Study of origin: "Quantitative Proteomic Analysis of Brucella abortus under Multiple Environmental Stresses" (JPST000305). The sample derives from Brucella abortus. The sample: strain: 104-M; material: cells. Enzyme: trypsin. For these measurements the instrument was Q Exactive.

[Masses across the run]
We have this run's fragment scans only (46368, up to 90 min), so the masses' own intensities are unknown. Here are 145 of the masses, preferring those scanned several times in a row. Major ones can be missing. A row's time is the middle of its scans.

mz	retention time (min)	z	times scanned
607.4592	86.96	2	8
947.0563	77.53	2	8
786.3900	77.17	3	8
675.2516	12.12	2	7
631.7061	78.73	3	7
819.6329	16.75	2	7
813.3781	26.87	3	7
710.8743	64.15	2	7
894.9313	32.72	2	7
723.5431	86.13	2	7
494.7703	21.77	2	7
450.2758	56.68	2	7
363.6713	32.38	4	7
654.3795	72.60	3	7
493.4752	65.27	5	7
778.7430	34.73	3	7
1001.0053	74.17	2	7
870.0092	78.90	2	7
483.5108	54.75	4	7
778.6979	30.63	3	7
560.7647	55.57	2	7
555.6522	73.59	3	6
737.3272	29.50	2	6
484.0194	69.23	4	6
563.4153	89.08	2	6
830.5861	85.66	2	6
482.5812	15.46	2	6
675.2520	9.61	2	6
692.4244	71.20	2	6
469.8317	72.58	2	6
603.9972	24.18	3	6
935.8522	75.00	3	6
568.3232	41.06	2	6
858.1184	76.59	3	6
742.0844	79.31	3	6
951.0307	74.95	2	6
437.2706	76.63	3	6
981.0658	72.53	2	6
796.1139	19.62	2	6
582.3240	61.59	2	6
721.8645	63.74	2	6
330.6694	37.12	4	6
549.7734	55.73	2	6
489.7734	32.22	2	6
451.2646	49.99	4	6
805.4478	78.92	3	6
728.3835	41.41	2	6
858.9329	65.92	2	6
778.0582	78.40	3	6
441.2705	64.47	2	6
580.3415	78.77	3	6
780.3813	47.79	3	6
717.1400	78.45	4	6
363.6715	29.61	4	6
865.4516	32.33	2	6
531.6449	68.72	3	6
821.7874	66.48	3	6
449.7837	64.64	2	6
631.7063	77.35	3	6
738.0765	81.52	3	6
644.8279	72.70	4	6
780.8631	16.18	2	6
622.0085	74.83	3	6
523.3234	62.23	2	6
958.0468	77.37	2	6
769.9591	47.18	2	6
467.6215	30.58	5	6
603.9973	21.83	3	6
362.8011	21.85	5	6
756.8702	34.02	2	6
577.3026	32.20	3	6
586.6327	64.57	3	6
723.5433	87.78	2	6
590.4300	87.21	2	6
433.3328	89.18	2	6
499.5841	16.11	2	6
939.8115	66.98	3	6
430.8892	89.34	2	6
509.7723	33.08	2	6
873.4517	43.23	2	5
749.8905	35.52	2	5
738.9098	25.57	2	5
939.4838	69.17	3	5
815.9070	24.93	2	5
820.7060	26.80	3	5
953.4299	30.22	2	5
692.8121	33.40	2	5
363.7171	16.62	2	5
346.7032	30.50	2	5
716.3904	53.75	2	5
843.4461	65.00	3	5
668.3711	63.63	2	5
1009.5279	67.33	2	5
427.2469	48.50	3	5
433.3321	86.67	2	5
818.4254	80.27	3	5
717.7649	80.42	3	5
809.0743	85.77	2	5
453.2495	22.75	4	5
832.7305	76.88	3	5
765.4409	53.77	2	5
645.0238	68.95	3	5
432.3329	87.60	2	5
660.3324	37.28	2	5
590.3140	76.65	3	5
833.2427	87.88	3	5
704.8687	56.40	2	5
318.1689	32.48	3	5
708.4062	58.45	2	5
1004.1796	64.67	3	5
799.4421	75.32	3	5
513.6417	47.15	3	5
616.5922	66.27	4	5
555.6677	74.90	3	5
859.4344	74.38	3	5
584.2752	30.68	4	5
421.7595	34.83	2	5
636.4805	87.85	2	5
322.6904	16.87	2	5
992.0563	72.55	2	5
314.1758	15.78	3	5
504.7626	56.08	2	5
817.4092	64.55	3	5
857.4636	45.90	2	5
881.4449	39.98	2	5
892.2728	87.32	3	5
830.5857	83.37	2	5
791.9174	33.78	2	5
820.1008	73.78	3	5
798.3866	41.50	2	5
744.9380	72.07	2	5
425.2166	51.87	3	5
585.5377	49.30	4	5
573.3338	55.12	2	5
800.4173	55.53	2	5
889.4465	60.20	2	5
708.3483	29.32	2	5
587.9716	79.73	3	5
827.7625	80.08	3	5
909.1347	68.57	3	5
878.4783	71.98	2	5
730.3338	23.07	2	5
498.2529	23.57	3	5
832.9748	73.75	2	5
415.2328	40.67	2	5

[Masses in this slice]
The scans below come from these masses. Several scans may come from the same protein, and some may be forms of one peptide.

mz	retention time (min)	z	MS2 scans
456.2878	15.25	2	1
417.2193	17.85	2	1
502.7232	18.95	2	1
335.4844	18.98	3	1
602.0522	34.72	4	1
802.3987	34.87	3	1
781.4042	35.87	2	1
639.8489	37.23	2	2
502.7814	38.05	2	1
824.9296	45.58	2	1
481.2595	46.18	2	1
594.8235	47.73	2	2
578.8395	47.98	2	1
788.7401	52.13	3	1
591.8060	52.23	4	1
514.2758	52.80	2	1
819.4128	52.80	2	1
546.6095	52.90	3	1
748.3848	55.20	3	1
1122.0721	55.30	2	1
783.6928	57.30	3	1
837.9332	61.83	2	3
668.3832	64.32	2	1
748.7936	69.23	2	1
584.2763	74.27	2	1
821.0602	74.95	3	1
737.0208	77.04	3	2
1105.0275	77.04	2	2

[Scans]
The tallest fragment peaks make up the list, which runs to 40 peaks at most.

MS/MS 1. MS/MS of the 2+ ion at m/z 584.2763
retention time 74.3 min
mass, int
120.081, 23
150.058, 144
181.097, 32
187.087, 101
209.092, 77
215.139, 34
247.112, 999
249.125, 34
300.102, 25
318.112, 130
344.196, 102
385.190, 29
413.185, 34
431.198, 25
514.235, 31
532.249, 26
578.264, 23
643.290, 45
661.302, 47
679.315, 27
Match: EGMIFTIEPM (99%)
Protein: Methionine aminopeptidase (map, Q57CL4)
Peak identities:
y1	150.06
y2	247.11
b3	318.11
b4	431.20
b5	578.26
b6	679.32
b3-H2O	300.10
b4-H2O	413.19
b6-H2O	661.30
int(TI)	215.14
int(FT)	249.13
immonium F	120.08

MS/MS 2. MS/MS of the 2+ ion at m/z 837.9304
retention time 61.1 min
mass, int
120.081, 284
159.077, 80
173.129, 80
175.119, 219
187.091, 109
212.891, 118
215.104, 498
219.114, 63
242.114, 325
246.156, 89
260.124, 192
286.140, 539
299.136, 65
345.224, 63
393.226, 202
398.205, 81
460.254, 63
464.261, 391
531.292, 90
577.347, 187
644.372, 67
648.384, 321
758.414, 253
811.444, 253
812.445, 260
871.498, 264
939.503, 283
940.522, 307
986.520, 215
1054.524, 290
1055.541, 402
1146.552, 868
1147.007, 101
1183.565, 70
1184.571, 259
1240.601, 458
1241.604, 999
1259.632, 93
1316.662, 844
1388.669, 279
Match: SATVGIC[Carbamidomethyl]DLNLADVAR (99%)
Protein: Hypothetical 3-oxoacyl-(Acyl-carrier protein) reductase (BruAb2_0805, Q577I6)
Peak identities:
y1	175.12
y2	246.16
y3	345.22
y4	460.25
y5	531.29
y6	644.37
y7	758.41
y8	871.50
y9	986.52
y10	1146.55
y11	1259.63
y12	1316.66
b2	159.08
b3	260.12
b3-H2O	242.11
b5-H2O	398.21
Likely also present: VDAFGEDQYAIAFAR, charge 2, m/z 836.90; its peaks: b2 215.10, b3 286.14, y3 393.23, y4 464.26, y5 577.35, y6 648.38, y7 811.44, y8 939.50, y9 1054.52, y11 1240.60

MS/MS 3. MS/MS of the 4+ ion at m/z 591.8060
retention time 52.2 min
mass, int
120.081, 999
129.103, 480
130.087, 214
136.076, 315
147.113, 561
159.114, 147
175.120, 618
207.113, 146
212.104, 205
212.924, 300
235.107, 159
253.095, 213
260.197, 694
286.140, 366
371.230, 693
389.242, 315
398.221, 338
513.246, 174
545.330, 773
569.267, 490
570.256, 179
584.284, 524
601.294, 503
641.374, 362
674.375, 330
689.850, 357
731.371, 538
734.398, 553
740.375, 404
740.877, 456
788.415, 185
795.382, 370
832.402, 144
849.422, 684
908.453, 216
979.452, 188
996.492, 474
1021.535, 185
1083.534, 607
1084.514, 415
Match: LFHDAPNILHYGTPNEGVEIK (99%)
Protein: Methionine aminopeptidase (map, Q57CL4)
Peak identities:
y1	147.11
y2	260.20
y3	389.24
y5	545.33
y6	674.38
y7	788.42
b3	398.22
b4	513.25
b5	584.28
b7	795.38
b8	908.45
b12²⁺	689.85
b13²⁺	740.38
y1-H2O	129.10
y1-NH3	130.09
y3-H2O	371.23
b13-H2O²⁺	731.37
int(PN)	212.10
int(HD)	253.10
int(EGV)	286.14
immonium F	120.08
immonium Y	136.08
b13²⁺ iso1	740.88

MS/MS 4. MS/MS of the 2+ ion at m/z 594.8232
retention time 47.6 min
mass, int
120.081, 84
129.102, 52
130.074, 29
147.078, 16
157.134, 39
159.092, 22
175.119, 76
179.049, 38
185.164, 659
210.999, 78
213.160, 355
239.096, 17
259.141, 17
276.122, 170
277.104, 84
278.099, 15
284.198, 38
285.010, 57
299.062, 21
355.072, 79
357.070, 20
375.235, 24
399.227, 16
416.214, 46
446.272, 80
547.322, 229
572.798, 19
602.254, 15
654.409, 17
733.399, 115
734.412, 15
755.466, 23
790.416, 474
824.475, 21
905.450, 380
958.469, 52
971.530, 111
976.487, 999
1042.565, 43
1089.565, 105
Match: VLADGWTAVTR (99%)
Protein: Methionine aminopeptidase (map, Q57CL4)
Peak identities:
y1	175.12
y3	375.24
y4	446.27
y5	547.32
y6	733.40
y7	790.42
y8	905.45
y9	976.49
y10	1089.57
b2	213.16
b3	284.20
b4	399.23
y2-NH3	259.14
y9-H2O	958.47
a2	185.16
immonium W	159.09

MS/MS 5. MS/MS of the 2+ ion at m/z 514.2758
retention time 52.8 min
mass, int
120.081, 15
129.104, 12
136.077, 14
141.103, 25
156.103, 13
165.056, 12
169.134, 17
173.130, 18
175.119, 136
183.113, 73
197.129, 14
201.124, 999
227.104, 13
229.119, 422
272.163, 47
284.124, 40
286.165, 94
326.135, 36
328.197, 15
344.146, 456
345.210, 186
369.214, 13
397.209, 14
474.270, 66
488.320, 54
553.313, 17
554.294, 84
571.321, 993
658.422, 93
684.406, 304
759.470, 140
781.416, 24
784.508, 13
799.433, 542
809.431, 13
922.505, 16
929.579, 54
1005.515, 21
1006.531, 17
Match: DLDLPEGLR (99%)
Protein: Trk system potassium uptake protein TrkA (trkA, Q57D24)
Peak identities:
y1	175.12
y4	474.27
y5	571.32
y5²⁺	286.17
y6	684.41
y7	799.43
b2	229.12
b3	344.15
y3-NH3	328.20
y5-H2O	553.31
y5-NH3	554.29
y7-H2O	781.42
b3-H2O	326.14
a2	201.12
int(PE)	227.10
int(PEG)	284.12
int(LPEG)	397.21
Likely also present: VGITGIVLTR, charge 2, m/z 514.83; its peaks: y4 488.32, y6 658.42, y7 759.47, y9 929.58

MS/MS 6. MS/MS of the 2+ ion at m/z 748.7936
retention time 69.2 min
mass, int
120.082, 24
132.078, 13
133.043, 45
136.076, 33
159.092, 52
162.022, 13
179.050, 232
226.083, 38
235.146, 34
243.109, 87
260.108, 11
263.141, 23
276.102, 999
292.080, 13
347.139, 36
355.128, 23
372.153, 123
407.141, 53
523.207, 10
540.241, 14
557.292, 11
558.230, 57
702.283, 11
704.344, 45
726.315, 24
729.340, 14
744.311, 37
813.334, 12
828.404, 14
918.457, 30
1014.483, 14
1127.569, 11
Match: NQEWWSVC[Carbamidomethyl]MPC[Carbamidomethyl] (99%)
Protein: L-rhamnose mutarotase (BruAb1_0235, Q57FE2)
Peak identities:
y1	179.05
y2	276.10
y3	407.14
b2	243.11
b3	372.15
b4	558.23
b5	744.31
b2-NH3	226.08
b3-NH3	355.13
b6-H2O	813.33
int(VC[Carbamidomethyl])	260.11
int(C[Carbamidomethyl]M)	292.08
int(SVC[Carbamidomethyl])	347.14
immonium C(cam)	133.04
immonium W	159.09

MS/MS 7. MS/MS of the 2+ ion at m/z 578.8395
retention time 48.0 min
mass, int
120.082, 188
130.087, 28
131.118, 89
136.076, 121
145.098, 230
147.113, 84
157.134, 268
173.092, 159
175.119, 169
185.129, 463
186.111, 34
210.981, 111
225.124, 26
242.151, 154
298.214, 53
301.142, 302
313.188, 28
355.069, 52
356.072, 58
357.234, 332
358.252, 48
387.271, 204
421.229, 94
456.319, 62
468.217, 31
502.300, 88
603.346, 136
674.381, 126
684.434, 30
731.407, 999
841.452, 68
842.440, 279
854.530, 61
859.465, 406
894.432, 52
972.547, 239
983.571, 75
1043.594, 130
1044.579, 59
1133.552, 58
Match: IALQGATDVLR (99%)
Protein: Trk system potassium uptake protein TrkA (trkA, Q57D24)
Peak identities:
y1	175.12
y3	387.27
y4	502.30
y5	603.35
y6	674.38
y7	731.41
y8	859.47
y9	972.55
y10	1043.59
b2	185.13
b3	298.21
y8-H2O	841.45
y8-NH3	842.44
y8-H2O²⁺	421.23
a2	157.13
int(AT-CO)	145.10
int(AT)	173.09
int(LQ)	242.15
int(ALQ)	313.19

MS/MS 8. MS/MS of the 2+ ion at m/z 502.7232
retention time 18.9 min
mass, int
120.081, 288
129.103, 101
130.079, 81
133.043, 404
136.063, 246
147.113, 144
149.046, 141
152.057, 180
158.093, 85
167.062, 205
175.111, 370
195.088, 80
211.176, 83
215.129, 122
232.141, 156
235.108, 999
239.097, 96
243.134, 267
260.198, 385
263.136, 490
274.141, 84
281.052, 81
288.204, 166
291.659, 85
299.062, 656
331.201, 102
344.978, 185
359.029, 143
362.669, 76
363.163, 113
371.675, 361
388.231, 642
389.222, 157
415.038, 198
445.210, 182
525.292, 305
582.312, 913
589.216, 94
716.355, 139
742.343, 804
Match: DFC[Carbamidomethyl]GHGVGR (99%)
Protein: Methionine aminopeptidase (map, Q57CL4)
Peak identities:
y2	232.14
y4	388.23
y5	525.29
y6	582.31
y6²⁺	291.66
y7	742.34
y7²⁺	371.68
y8²⁺	445.21
y1-NH3	158.09
y7-NH3²⁺	363.16
a2	235.11
int(GH)	195.09
immonium F	120.08
immonium C(cam)	133.04

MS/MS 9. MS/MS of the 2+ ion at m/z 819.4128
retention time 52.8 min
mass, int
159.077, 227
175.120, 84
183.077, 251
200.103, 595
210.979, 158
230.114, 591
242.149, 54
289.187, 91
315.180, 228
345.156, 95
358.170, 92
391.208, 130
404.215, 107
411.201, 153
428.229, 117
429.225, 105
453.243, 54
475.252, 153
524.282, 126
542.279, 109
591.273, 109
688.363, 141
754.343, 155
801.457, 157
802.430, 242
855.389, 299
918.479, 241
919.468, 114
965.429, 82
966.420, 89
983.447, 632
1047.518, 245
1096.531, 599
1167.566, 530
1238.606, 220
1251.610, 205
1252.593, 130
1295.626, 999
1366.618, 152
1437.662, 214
Match: TGAIGAAIQTYAESER (99%)
Protein: Methionine aminopeptidase (map, Q57CL4)
Peak identities:
y1	175.12
y5	591.27
y6	754.34
y7	855.39
y8	983.45
y9	1096.53
y10	1167.57
y11	1238.61
y12	1295.63
b2	159.08
b3	230.11
y8-H2O	965.43
y8-NH3	966.42
b6-H2O	453.24
b7-H2O	524.28
int(IQ)	242.15
Likely also present: AQADGFEVMNVADAAK, charge 2, m/z 818.89; its peaks: b2 200.10, y3 289.19, y4 404.22, y5 475.25, y7 688.36, y9 918.48, y10 1047.52, y12 1251.61

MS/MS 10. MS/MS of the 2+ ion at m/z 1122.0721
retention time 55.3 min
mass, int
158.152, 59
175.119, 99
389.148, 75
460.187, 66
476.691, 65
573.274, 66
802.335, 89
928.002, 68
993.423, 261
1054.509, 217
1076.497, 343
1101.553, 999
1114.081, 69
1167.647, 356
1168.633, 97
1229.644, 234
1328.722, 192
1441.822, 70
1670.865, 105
Match: C[Carbamidomethyl]LDALNDIVKPGVTTNEIDR (90%)
Protein: Methionine aminopeptidase (map, Q57CL4)
Peak identities:
y1	175.12
y10	1101.55
y11	1229.64
y12	1328.72
y13	1441.82
y15	1670.87
y17²⁺	928.00
b3	389.15
b4	460.19
b5	573.27
b7	802.34

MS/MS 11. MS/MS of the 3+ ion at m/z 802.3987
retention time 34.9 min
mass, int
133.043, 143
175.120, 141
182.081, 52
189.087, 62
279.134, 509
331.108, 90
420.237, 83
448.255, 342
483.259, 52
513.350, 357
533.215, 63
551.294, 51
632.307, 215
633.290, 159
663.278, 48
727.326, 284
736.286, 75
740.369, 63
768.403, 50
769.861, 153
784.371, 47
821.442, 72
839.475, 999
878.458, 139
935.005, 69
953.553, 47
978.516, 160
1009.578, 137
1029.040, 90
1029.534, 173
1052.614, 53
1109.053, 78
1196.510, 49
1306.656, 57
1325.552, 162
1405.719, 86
Match: STC[Carbamidomethyl]TSINHVVC[Carbamidomethyl]HGIPNDKPLR (98%)
Protein: Methionine aminopeptidase (map, Q57CL4)
Peak identities:
y1	175.12
y4	513.35
y7	839.48
y7²⁺	420.24
y9	1009.58
y11	1306.66
y12	1405.72
y14²⁺	821.44
y15²⁺	878.46
y16²⁺	935.01
y17²⁺	978.52
y18²⁺	1029.04
y19²⁺	1109.05
b2	189.09
b13²⁺	727.33
b3-H2O	331.11
immonium C(cam)	133.04
y18²⁺ iso1	1029.53

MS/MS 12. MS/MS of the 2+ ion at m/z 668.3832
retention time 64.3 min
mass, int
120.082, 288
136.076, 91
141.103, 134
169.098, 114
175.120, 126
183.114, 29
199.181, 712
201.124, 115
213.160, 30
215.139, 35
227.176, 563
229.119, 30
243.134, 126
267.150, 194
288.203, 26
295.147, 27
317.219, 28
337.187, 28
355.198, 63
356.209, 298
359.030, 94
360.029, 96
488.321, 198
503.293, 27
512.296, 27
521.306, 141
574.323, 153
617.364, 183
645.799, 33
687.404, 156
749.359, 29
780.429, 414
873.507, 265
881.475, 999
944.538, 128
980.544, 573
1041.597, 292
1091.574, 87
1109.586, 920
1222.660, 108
Match: LLEVTYESLLR (99%)
Protein: Methionine aminopeptidase (map, Q57CL4)
Peak identities:
y1	175.12
y2	288.20
y4	488.32
y5	617.36
y6	780.43
y7	881.48
y8	980.54
y9	1109.59
y10	1222.66
b2	227.18
y9-H2O	1091.57
a2	199.18
int(VT-H2O)	183.11
int(VT)	201.12
int(LE-CO)	215.14
int(EV)	229.12
int(LE)	243.13
immonium Y	136.08
Likely also present: FFPASVLGAEGIK, charge 2, m/z 668.37; its peaks: b2 295.15, y3 317.22, y6 574.32, y7 687.40, y9 873.51, y10 944.54, y11 1041.60

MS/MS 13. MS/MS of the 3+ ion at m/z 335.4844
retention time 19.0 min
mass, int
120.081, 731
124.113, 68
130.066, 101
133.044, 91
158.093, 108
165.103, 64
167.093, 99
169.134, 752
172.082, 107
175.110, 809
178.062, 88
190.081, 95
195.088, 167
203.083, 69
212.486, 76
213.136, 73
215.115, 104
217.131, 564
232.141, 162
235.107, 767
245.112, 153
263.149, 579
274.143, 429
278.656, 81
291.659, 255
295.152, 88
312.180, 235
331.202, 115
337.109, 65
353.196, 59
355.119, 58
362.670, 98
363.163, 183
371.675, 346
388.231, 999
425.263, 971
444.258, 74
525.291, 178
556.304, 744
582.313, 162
The same neutral mass as scan 8, in a different charge state and at about the same time. Shared peaks include that scan's y2, y4, y5, y6, y6²⁺ and y7²⁺.
Match: DFC[Carbamidomethyl]GHGVGR (99%)
Protein: Methionine aminopeptidase (map, Q57CL4)
Peak identities:
y2	232.14
y4	388.23
y5	525.29
y5²⁺	263.15
y6	582.31
y6²⁺	291.66
y7²⁺	371.68
y1-NH3	158.09
y2-NH3	215.12
y7-NH3²⁺	363.16
a2	235.11
int(GH-CO)	167.09
int(GH)	195.09
int(C[Carbamidomethyl]GH)	355.12
immonium F	120.08
immonium C(cam)	133.04

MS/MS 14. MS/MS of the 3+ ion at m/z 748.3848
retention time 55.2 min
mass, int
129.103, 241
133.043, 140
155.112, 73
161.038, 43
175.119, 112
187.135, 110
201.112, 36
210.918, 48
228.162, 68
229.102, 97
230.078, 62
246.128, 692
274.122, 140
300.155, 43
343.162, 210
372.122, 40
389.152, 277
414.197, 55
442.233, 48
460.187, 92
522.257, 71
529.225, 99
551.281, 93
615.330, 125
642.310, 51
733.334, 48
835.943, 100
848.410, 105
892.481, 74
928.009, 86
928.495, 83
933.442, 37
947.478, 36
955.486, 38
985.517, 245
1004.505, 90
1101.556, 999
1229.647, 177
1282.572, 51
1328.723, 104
Same neutral mass as scan 10, in a different charge state and at about the same time. Recurring here: scan 10's b3, b4, y1, y10, y11, y12 and y17²⁺.
Match: C[Carbamidomethyl]LDALNDIVKPGVTTNEIDR (99%)
Protein: Methionine aminopeptidase (map, Q57CL4)
Peak identities:
y1	175.12
y7	848.41
y8	947.48
y9	1004.51
y10	1101.56
y10²⁺	551.28
y11	1229.65
y11²⁺	615.33
y12	1328.72
y15²⁺	835.94
y16²⁺	892.48
y17²⁺	928.01
y18²⁺	985.52
b2	274.12
b3	389.15
b4	460.19
a1	133.04
a2	246.13
int(ND)	230.08
int(LDA)	300.16
int(LND)	343.16
int(DALN)	414.20
int(NDIV)	442.23

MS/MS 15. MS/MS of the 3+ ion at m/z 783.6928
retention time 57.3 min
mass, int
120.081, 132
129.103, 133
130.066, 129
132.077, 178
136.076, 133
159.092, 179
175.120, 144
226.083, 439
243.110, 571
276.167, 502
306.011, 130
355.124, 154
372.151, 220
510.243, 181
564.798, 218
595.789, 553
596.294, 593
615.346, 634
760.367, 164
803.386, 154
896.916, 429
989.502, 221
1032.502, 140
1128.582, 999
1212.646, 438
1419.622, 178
Against scan 6, this peptide measures about 852.48 Da heavier. The peaks in common include that scan's b2 and b3. Shifted by that mass: that scan's y2 to 1128.58 (y9 here).
Match: NQEWWSVC[Carbamidomethyl]MPC[Carbamidomethyl]QKPLETR (90%)
Protein: L-rhamnose mutarotase (BruAb1_0235, Q57FE2)
Peak identities:
y1	175.12
y2	276.17
y5	615.35
y9	1128.58
y9²⁺	564.80
y13²⁺	803.39
b2	243.11
b3	372.15
b2-NH3	226.08
b3-NH3	355.12
immonium W	159.09

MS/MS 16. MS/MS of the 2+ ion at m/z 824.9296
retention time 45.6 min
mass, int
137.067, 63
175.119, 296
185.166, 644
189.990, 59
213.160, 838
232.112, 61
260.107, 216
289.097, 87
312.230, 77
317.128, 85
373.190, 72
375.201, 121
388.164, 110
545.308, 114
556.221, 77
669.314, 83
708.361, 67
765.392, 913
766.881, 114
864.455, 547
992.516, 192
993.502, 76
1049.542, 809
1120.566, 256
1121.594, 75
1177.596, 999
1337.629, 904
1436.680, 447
Match: VIVC[Carbamidomethyl]GAGQVGYGIAER (99%)
Protein: Trk system potassium uptake protein TrkA (trkA, Q57D24)
Peak identities:
y1	175.12
y3	375.20
y5	545.31
y6	708.36
y7	765.39
y8	864.46
y9	992.52
y10	1049.54
y11	1120.57
y12	1177.60
y13	1337.63
y13²⁺	669.31
y14	1436.68
b2	213.16
b3	312.23
y15-NH3²⁺	766.88
a2	185.17
int(VC[Carbamidomethyl]-CO)	232.11
int(VC[Carbamidomethyl])	260.11
int(C[Carbamidomethyl]GA)	289.10
int(VC[Carbamidomethyl]G)	317.13
int(IVC[Carbamidomethyl])	373.19
int(VC[Carbamidomethyl]GA)	388.16

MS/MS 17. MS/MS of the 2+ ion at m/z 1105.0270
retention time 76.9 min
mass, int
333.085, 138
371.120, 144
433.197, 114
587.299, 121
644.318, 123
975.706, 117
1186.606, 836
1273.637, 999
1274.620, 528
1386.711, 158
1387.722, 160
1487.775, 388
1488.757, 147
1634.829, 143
Match: DGC[Carbamidomethyl]EIFTLSPANIFGPPSMR (90%)
Protein: Methionine aminopeptidase (map, Q57CL4)
Peak identities:
y5	587.30
y6	644.32
y11	1186.61
y12	1273.64
y13	1386.71
y14	1487.78
y15	1634.83
b3	333.09
y13 iso1	1387.72

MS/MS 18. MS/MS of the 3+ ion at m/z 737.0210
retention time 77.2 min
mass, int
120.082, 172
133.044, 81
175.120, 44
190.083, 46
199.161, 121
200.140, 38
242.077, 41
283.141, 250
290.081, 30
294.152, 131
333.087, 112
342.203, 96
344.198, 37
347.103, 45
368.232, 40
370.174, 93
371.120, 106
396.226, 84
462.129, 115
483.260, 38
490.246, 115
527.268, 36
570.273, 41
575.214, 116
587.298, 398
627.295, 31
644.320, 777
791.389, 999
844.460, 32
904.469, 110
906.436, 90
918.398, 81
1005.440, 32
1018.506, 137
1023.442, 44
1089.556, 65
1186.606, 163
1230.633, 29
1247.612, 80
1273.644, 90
Same neutral mass as scan 17, at another charge and at about the same time. The peaks in common include scan 17's b3, y5, y6, y11 and y12.
Match: DGC[Carbamidomethyl]EIFTLSPANIFGPPSMR (99%)
Protein: Methionine aminopeptidase (map, Q57CL4)
Peak identities:
y1	175.12
y4	490.25
y5	587.30
y5²⁺	294.15
y6	644.32
y7	791.39
y8	904.47
y9	1018.51
y10	1089.56
y11	1186.61
y12	1273.64
b3	333.09
b4	462.13
b5	575.21
b9	1023.44
y5-NH3	570.27
y6-NH3	627.30
b8-H2O	918.40
b9-H2O	1005.44
int(PAN)	283.14
int(C[Carbamidomethyl]E)	290.08
int(GC[Carbamidomethyl]E)	347.10
int(SPAN)	370.17
int(PANI)	396.23
immonium F	120.08
immonium C(cam)	133.04

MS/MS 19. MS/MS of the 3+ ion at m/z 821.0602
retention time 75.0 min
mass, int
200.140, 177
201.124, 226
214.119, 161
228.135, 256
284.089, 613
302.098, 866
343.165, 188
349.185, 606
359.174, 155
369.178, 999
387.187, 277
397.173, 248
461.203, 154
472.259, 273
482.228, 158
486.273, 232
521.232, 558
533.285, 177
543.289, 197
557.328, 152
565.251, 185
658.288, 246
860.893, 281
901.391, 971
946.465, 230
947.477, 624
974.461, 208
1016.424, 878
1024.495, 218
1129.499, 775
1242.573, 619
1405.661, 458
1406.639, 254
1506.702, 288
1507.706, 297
Match: EGDIVNIDVTYLLDGWHGDSSR (99%)
Protein: Methionine aminopeptidase (map, Q57CL4)
Peak identities:
y3	349.19
y5	521.23
y6	658.29
y8	901.39
y9	1016.42
y10	1129.50
y10²⁺	565.25
y11	1242.57
y12	1405.66
y13	1506.70
y15²⁺	860.89
y17²⁺	974.46
b3	302.10
b3-H2O	284.09
b4-H2O	397.17
int(NI-CO)	200.14
int(VT)	201.12
int(VN)	214.12
int(NI)	228.14
y13 iso1	1507.71

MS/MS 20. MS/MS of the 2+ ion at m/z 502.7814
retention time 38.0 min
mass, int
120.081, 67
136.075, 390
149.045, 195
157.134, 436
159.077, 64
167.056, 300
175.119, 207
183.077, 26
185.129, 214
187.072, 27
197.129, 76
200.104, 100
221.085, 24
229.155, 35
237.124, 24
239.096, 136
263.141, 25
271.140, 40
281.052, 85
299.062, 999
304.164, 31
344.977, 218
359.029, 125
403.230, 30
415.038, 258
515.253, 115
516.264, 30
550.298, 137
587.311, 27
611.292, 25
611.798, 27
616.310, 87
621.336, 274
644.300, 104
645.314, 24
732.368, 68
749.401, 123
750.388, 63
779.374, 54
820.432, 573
Match: AIAQAFVER (99%)
Protein: Hypothetical 3-oxoacyl-(Acyl-carrier protein) reductase (BruAb2_0805, Q577I6)
Peak identities:
y1	175.12
y2	304.16
y3	403.23
y4	550.30
y5	621.34
y6	749.40
y7	820.43
b2	185.13
y6-NH3	732.37
a2	157.13
int(AQA)	271.14
immonium F	120.08

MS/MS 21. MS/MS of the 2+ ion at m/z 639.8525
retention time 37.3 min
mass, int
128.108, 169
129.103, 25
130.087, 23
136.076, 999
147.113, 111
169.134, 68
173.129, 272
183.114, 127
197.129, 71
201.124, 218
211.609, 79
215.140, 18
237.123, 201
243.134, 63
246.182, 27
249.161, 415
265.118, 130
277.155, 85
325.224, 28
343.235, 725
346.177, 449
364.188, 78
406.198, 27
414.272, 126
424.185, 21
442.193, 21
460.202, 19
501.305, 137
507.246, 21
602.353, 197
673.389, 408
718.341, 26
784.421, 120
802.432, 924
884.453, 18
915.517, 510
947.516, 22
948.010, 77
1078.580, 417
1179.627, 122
Match: VTYIEATSAPVK (99%)
Protein: Methionine aminopeptidase (map, Q57CL4)
Peak identities:
y1	147.11
y2	246.18
y3	343.24
y4	414.27
y5	501.31
y6	602.35
y7	673.39
y8	802.43
y9	915.52
y10	1078.58
y11	1179.63
b2	201.12
b3	364.19
y1-H2O	129.10
y1-NH3	130.09
y3-H2O	325.22
y8-H2O	784.42
b2-H2O	183.11
b3-H2O	346.18
a2	173.13
int(PV-CO)	169.13
int(PV)	197.13
int(IE-CO)	215.14
int(TY-CO)	237.12
int(IE)	243.13
int(YI-CO)	249.16
int(TY)	265.12
int(YI)	277.16
int(YIE)	406.20
int(TYIE)	507.25
immonium Y	136.08

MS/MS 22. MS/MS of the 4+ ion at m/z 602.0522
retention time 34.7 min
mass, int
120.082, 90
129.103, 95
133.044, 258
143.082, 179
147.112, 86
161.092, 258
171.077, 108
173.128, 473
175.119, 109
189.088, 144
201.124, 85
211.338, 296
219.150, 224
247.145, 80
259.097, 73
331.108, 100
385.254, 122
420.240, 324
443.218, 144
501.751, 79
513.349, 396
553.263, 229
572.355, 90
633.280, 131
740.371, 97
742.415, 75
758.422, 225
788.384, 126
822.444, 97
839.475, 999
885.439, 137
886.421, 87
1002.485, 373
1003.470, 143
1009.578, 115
The same neutral mass as scan 11, at another charge and at about the same time. Recurring here: that scan's b2, y1, y4, y7, y7²⁺ and y9.
Match: STC[Carbamidomethyl]TSINHVVC[Carbamidomethyl]HGIPNDKPLR (90%)
Protein: Methionine aminopeptidase (map, Q57CL4)
Peak identities:
y1	175.12
y3	385.25
y4	513.35
y6	742.42
y7	839.48
y7²⁺	420.24
y9	1009.58
b2	189.09
y7-NH3	822.44
b2-H2O	171.08
b3-H2O	331.11
a2	161.09
int(SI-CO)	173.13
int(SI)	201.12
immonium C(cam)	133.04

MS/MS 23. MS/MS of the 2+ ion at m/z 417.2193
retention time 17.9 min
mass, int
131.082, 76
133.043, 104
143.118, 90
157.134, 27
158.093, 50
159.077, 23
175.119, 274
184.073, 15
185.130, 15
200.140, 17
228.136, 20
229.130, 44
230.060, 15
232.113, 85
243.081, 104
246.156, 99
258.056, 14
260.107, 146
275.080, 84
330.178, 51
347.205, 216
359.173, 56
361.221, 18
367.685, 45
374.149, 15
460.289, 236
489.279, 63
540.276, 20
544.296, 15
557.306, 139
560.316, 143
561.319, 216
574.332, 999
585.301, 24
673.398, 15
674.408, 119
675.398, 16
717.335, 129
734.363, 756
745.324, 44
Match: VC[Carbamidomethyl]NLTAR (99%)
Protein: Methionine aminopeptidase (map, Q57CL4)
Peak identities:
y1	175.12
y2	246.16
y3	347.21
y4	460.29
y5	574.33
y6	734.36
y6²⁺	367.69
b2	260.11
b3	374.15
y1-NH3	158.09
y2-NH3	229.13
y3-NH3	330.18
y5-NH3	557.31
y6-NH3	717.34
y6-NH3²⁺	359.17
a2	232.11
int(NL-CO)	200.14
int(NL)	228.14
int(C[Carbamidomethyl]N)	275.08
immonium C(cam)	133.04
Likely also present: SAIAQSVR, charge 2, m/z 416.24; its peaks: b2 159.08, y3 361.22, y4 489.28, y5 560.32, y6 673.40

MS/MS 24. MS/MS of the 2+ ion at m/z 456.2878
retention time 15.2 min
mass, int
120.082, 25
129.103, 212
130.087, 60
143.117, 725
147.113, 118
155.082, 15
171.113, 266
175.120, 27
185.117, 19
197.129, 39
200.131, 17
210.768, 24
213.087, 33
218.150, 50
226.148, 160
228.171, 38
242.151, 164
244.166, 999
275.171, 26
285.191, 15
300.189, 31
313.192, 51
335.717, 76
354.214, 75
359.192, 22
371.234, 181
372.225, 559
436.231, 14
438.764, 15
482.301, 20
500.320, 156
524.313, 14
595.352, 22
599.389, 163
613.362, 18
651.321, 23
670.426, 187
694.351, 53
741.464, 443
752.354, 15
Match: GIAAVKPGAK (99%)
Protein: Methionine aminopeptidase (map, Q57CL4)
Peak identities:
y1	147.11
y2	218.15
y3	275.17
y4	372.23
y5	500.32
y6	599.39
y7	670.43
y7²⁺	335.72
y8	741.46
y8²⁺	371.23
b2	171.11
b3	242.15
y1-H2O	129.10
y1-NH3	130.09
y4-H2O	354.21
a2	143.12
int(PG)	155.08
int(VK)	228.17

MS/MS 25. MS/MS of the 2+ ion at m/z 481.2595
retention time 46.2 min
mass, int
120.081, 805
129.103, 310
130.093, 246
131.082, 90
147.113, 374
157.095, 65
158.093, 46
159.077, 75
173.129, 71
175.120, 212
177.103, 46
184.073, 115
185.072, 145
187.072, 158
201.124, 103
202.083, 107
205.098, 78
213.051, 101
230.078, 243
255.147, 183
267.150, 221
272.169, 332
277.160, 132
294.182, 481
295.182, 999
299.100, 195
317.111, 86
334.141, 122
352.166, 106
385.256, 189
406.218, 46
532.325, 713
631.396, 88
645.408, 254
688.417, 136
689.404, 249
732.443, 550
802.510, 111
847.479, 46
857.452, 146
Match: NDSLFIPR (99%)
Protein: Trk system potassium uptake protein TrkA (trkA, Q57D24)
Peak identities:
y1	175.12
y2	272.17
y3	385.26
y4	532.33
y5	645.41
y6	732.44
y7	847.48
b2	230.08
b3	317.11
y1-NH3	158.09
y2-NH3	255.15
b2-NH3	213.05
b3-H2O	299.10
a2	202.08
int(SL-CO)	173.13
int(SL)	201.12
immonium F	120.08

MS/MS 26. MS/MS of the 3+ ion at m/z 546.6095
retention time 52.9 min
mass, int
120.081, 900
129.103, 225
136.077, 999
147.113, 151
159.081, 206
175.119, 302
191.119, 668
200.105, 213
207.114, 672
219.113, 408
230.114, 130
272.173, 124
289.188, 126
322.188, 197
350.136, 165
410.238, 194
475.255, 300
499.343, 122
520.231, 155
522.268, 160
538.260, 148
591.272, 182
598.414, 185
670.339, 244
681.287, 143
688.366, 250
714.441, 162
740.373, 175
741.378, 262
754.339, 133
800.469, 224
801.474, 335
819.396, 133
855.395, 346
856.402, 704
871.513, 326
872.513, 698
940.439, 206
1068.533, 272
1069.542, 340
The same neutral mass as scan 9, at another charge and at about the same time. The peaks in common include that scan's b3, y1, y5, y6 and y7.
Match: TGAIGAAIQTYAESER (90%)
Protein: Methionine aminopeptidase (map, Q57CL4)
Peak identities:
y1	175.12
y4	520.23
y5	591.27
y6	754.34
y7	855.40
y14²⁺	740.37
b3	230.11
int(GAA)	200.11
immonium Y	136.08

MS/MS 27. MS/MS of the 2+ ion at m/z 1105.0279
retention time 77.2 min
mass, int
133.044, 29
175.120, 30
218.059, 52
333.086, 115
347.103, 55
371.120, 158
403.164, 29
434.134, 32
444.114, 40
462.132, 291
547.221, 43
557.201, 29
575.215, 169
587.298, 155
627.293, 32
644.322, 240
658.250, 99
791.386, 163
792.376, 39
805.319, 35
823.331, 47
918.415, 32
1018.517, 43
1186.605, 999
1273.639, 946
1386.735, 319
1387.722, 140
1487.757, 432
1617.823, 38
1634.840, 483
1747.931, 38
The same neutral mass as scan 18, in a different charge state and at about the same time. Recurring here: that scan's b5, y1, y5, y6, y7, y9, y11 and y12.
Match: DGC[Carbamidomethyl]EIFTLSPANIFGPPSMR (99%)
Protein: Methionine aminopeptidase (map, Q57CL4)
Peak identities:
y1	175.12
y5	587.30
y6	644.32
y7	791.39
y9	1018.52
y11	1186.61
y12	1273.64
y13	1386.74
y14	1487.76
y15	1634.84
y16	1747.93
b3	333.09
b4	462.13
b5	575.22
b7	823.33
y6-NH3	627.29
y15-NH3	1617.82
b4-H2O	444.11
b5-H2O	557.20
b7-H2O	805.32
b8-H2O	918.42
a4	434.13
a5	547.22
int(GC[Carbamidomethyl])	218.06
int(GC[Carbamidomethyl]E)	347.10
int(C[Carbamidomethyl]EI)	403.16
immonium C(cam)	133.04

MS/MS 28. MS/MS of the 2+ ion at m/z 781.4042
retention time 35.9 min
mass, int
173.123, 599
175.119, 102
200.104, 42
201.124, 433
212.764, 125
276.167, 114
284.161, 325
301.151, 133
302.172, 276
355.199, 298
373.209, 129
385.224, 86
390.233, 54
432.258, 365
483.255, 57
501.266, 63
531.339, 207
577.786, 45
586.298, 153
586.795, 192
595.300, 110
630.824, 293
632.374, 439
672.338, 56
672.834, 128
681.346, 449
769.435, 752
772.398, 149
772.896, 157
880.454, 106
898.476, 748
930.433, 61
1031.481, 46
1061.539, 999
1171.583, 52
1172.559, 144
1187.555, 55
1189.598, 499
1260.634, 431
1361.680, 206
Match: SLTAQYEHTVGVTR (99%)
Protein: Methionine aminopeptidase (map, Q57CL4)
Peak identities:
y1	175.12
y2	276.17
y4	432.26
y6	632.37
y7	769.44
y7²⁺	385.22
y8	898.48
y9	1061.54
y10	1189.60
y10²⁺	595.30
y11	1260.63
y11²⁺	630.82
y12	1361.68
y12²⁺	681.35
b2	201.12
b3	302.17
b4	373.21
b5	501.27
b8	930.43
b9	1031.48
y10-H2O	1171.58
y10-H2O²⁺	586.30
y10-NH3²⁺	586.80
y12-H2O²⁺	672.34
y12-NH3²⁺	672.83
b3-H2O	284.16
b4-H2O	355.20
b5-H2O	483.26
precursor-H2O²⁺	772.40
precursor-NH3²⁺	772.90
int(AQ)	200.10
int(TAQ)	301.15

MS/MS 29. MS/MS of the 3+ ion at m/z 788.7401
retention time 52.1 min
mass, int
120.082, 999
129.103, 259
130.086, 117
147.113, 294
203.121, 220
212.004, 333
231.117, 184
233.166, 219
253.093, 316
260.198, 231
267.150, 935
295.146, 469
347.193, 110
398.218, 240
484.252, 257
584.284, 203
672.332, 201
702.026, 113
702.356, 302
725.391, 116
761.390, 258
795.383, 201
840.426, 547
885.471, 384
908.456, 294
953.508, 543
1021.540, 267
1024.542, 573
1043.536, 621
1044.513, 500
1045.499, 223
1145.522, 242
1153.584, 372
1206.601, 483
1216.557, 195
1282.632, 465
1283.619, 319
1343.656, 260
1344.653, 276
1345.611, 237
The same neutral mass as scan 3, in a different charge state and at about the same time. Recurring here: scan 3's b3, b5, b7, b8, y1 and y2.
Match: LFHDAPNILHYGTPNEGVEIK (99%)
Protein: Methionine aminopeptidase (map, Q57CL4)
Peak identities:
y1	147.11
y2	260.20
y8	885.47
y10	1043.54
y11	1206.60
y12	1343.66
y12²⁺	672.33
b3	398.22
b5	584.28
b7	795.38
b8	908.46
b9	1021.54
y1-H2O	129.10
y1-NH3	130.09
a2	233.17
int(HD)	253.09
immonium F	120.08
y12 iso1	1344.65
Likely also present: FFEEAIDQLHAEK, charge 2, m/z 788.89; its peaks: b2 295.15, y3 347.19, y4 484.25, y6 725.39, y7 840.43, y8 953.51, y9 1024.54, y10 1153.58, y11 1282.63

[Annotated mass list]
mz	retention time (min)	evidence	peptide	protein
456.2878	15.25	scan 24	GIAAVKPGAK	map
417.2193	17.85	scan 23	VC[Carbamidomethyl]NLTAR	map
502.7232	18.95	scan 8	DFC[Carbamidomethyl]GHGVGR	map
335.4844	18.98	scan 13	DFC[Carbamidomethyl]GHGVGR	map
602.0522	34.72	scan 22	STC[Carbamidomethyl]TSINHVVC[Carbamidomethyl]HGIPNDKPLR	map
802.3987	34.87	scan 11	STC[Carbamidomethyl]TSINHVVC[Carbamidomethyl]HGIPNDKPLR	map
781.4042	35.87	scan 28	SLTAQYEHTVGVTR	map
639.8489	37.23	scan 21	VTYIEATSAPVK	map
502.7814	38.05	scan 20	AIAQAFVER	Hypothetical 3-oxoacyl-(Acyl-carrier protein) reductase (Q577I6)
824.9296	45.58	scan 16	VIVC[Carbamidomethyl]GAGQVGYGIAER	trkA
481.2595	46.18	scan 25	NDSLFIPR	trkA
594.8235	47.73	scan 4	VLADGWTAVTR	map
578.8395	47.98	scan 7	IALQGATDVLR	trkA
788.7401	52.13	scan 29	LFHDAPNILHYGTPNEGVEIK	map
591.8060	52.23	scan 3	LFHDAPNILHYGTPNEGVEIK	map
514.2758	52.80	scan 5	DLDLPEGLR	trkA
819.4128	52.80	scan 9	TGAIGAAIQTYAESER	map
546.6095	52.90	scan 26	TGAIGAAIQTYAESER	map
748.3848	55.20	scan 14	C[Carbamidomethyl]LDALNDIVKPGVTTNEIDR	map
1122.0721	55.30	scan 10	C[Carbamidomethyl]LDALNDIVKPGVTTNEIDR	map
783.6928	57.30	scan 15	NQEWWSVC[Carbamidomethyl]MPC[Carbamidomethyl]QKPLETR	L-rhamnose mutarotase (Q57FE2)
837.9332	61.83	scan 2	SATVGIC[Carbamidomethyl]DLNLADVAR	Hypothetical 3-oxoacyl-(Acyl-carrier protein) reductase (Q577I6)
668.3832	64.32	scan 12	LLEVTYESLLR	map
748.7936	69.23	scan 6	NQEWWSVC[Carbamidomethyl]MPC[Carbamidomethyl]	L-rhamnose mutarotase (Q57FE2)
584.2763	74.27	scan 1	EGMIFTIEPM	map
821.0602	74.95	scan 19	EGDIVNIDVTYLLDGWHGDSSR	map
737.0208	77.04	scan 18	DGC[Carbamidomethyl]EIFTLSPANIFGPPSMR	map
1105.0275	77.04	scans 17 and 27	DGC[Carbamidomethyl]EIFTLSPANIFGPPSMR	map

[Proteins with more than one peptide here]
- Scans 1, 3, 4, 8, 9, 10, 11, 12, 13, 14, 17, 18, 19, 21, 22, 23, 24, 26, 27, 28 and 29: 14 peptides of Methionine aminopeptidase (map, Q57CL4). These scans cover residues 2-13, 32-58, 82-124, 138-174, 180-219, 229-239 and 242-275 of its 275 residues.
- Scans 2 and 20: 2 peptides of Hypothetical 3-oxoacyl-(Acyl-carrier protein) reductase (BruAb2_0805, Q577I6). These scans cover residues 34-58 of its 265 residues.
- Scans 5, 7, 16 and 25: 4 peptides of Trk system potassium uptake protein TrkA (trkA, Q57D24). These scans cover residues 3-18, 138-148, 192-199 and 402-410 of its 458 residues.
- Scans 6 and 15: 2 peptides of L-rhamnose mutarotase (BruAb1_0235, Q57FE2). These scans cover residues 81-98 of its 114 residues.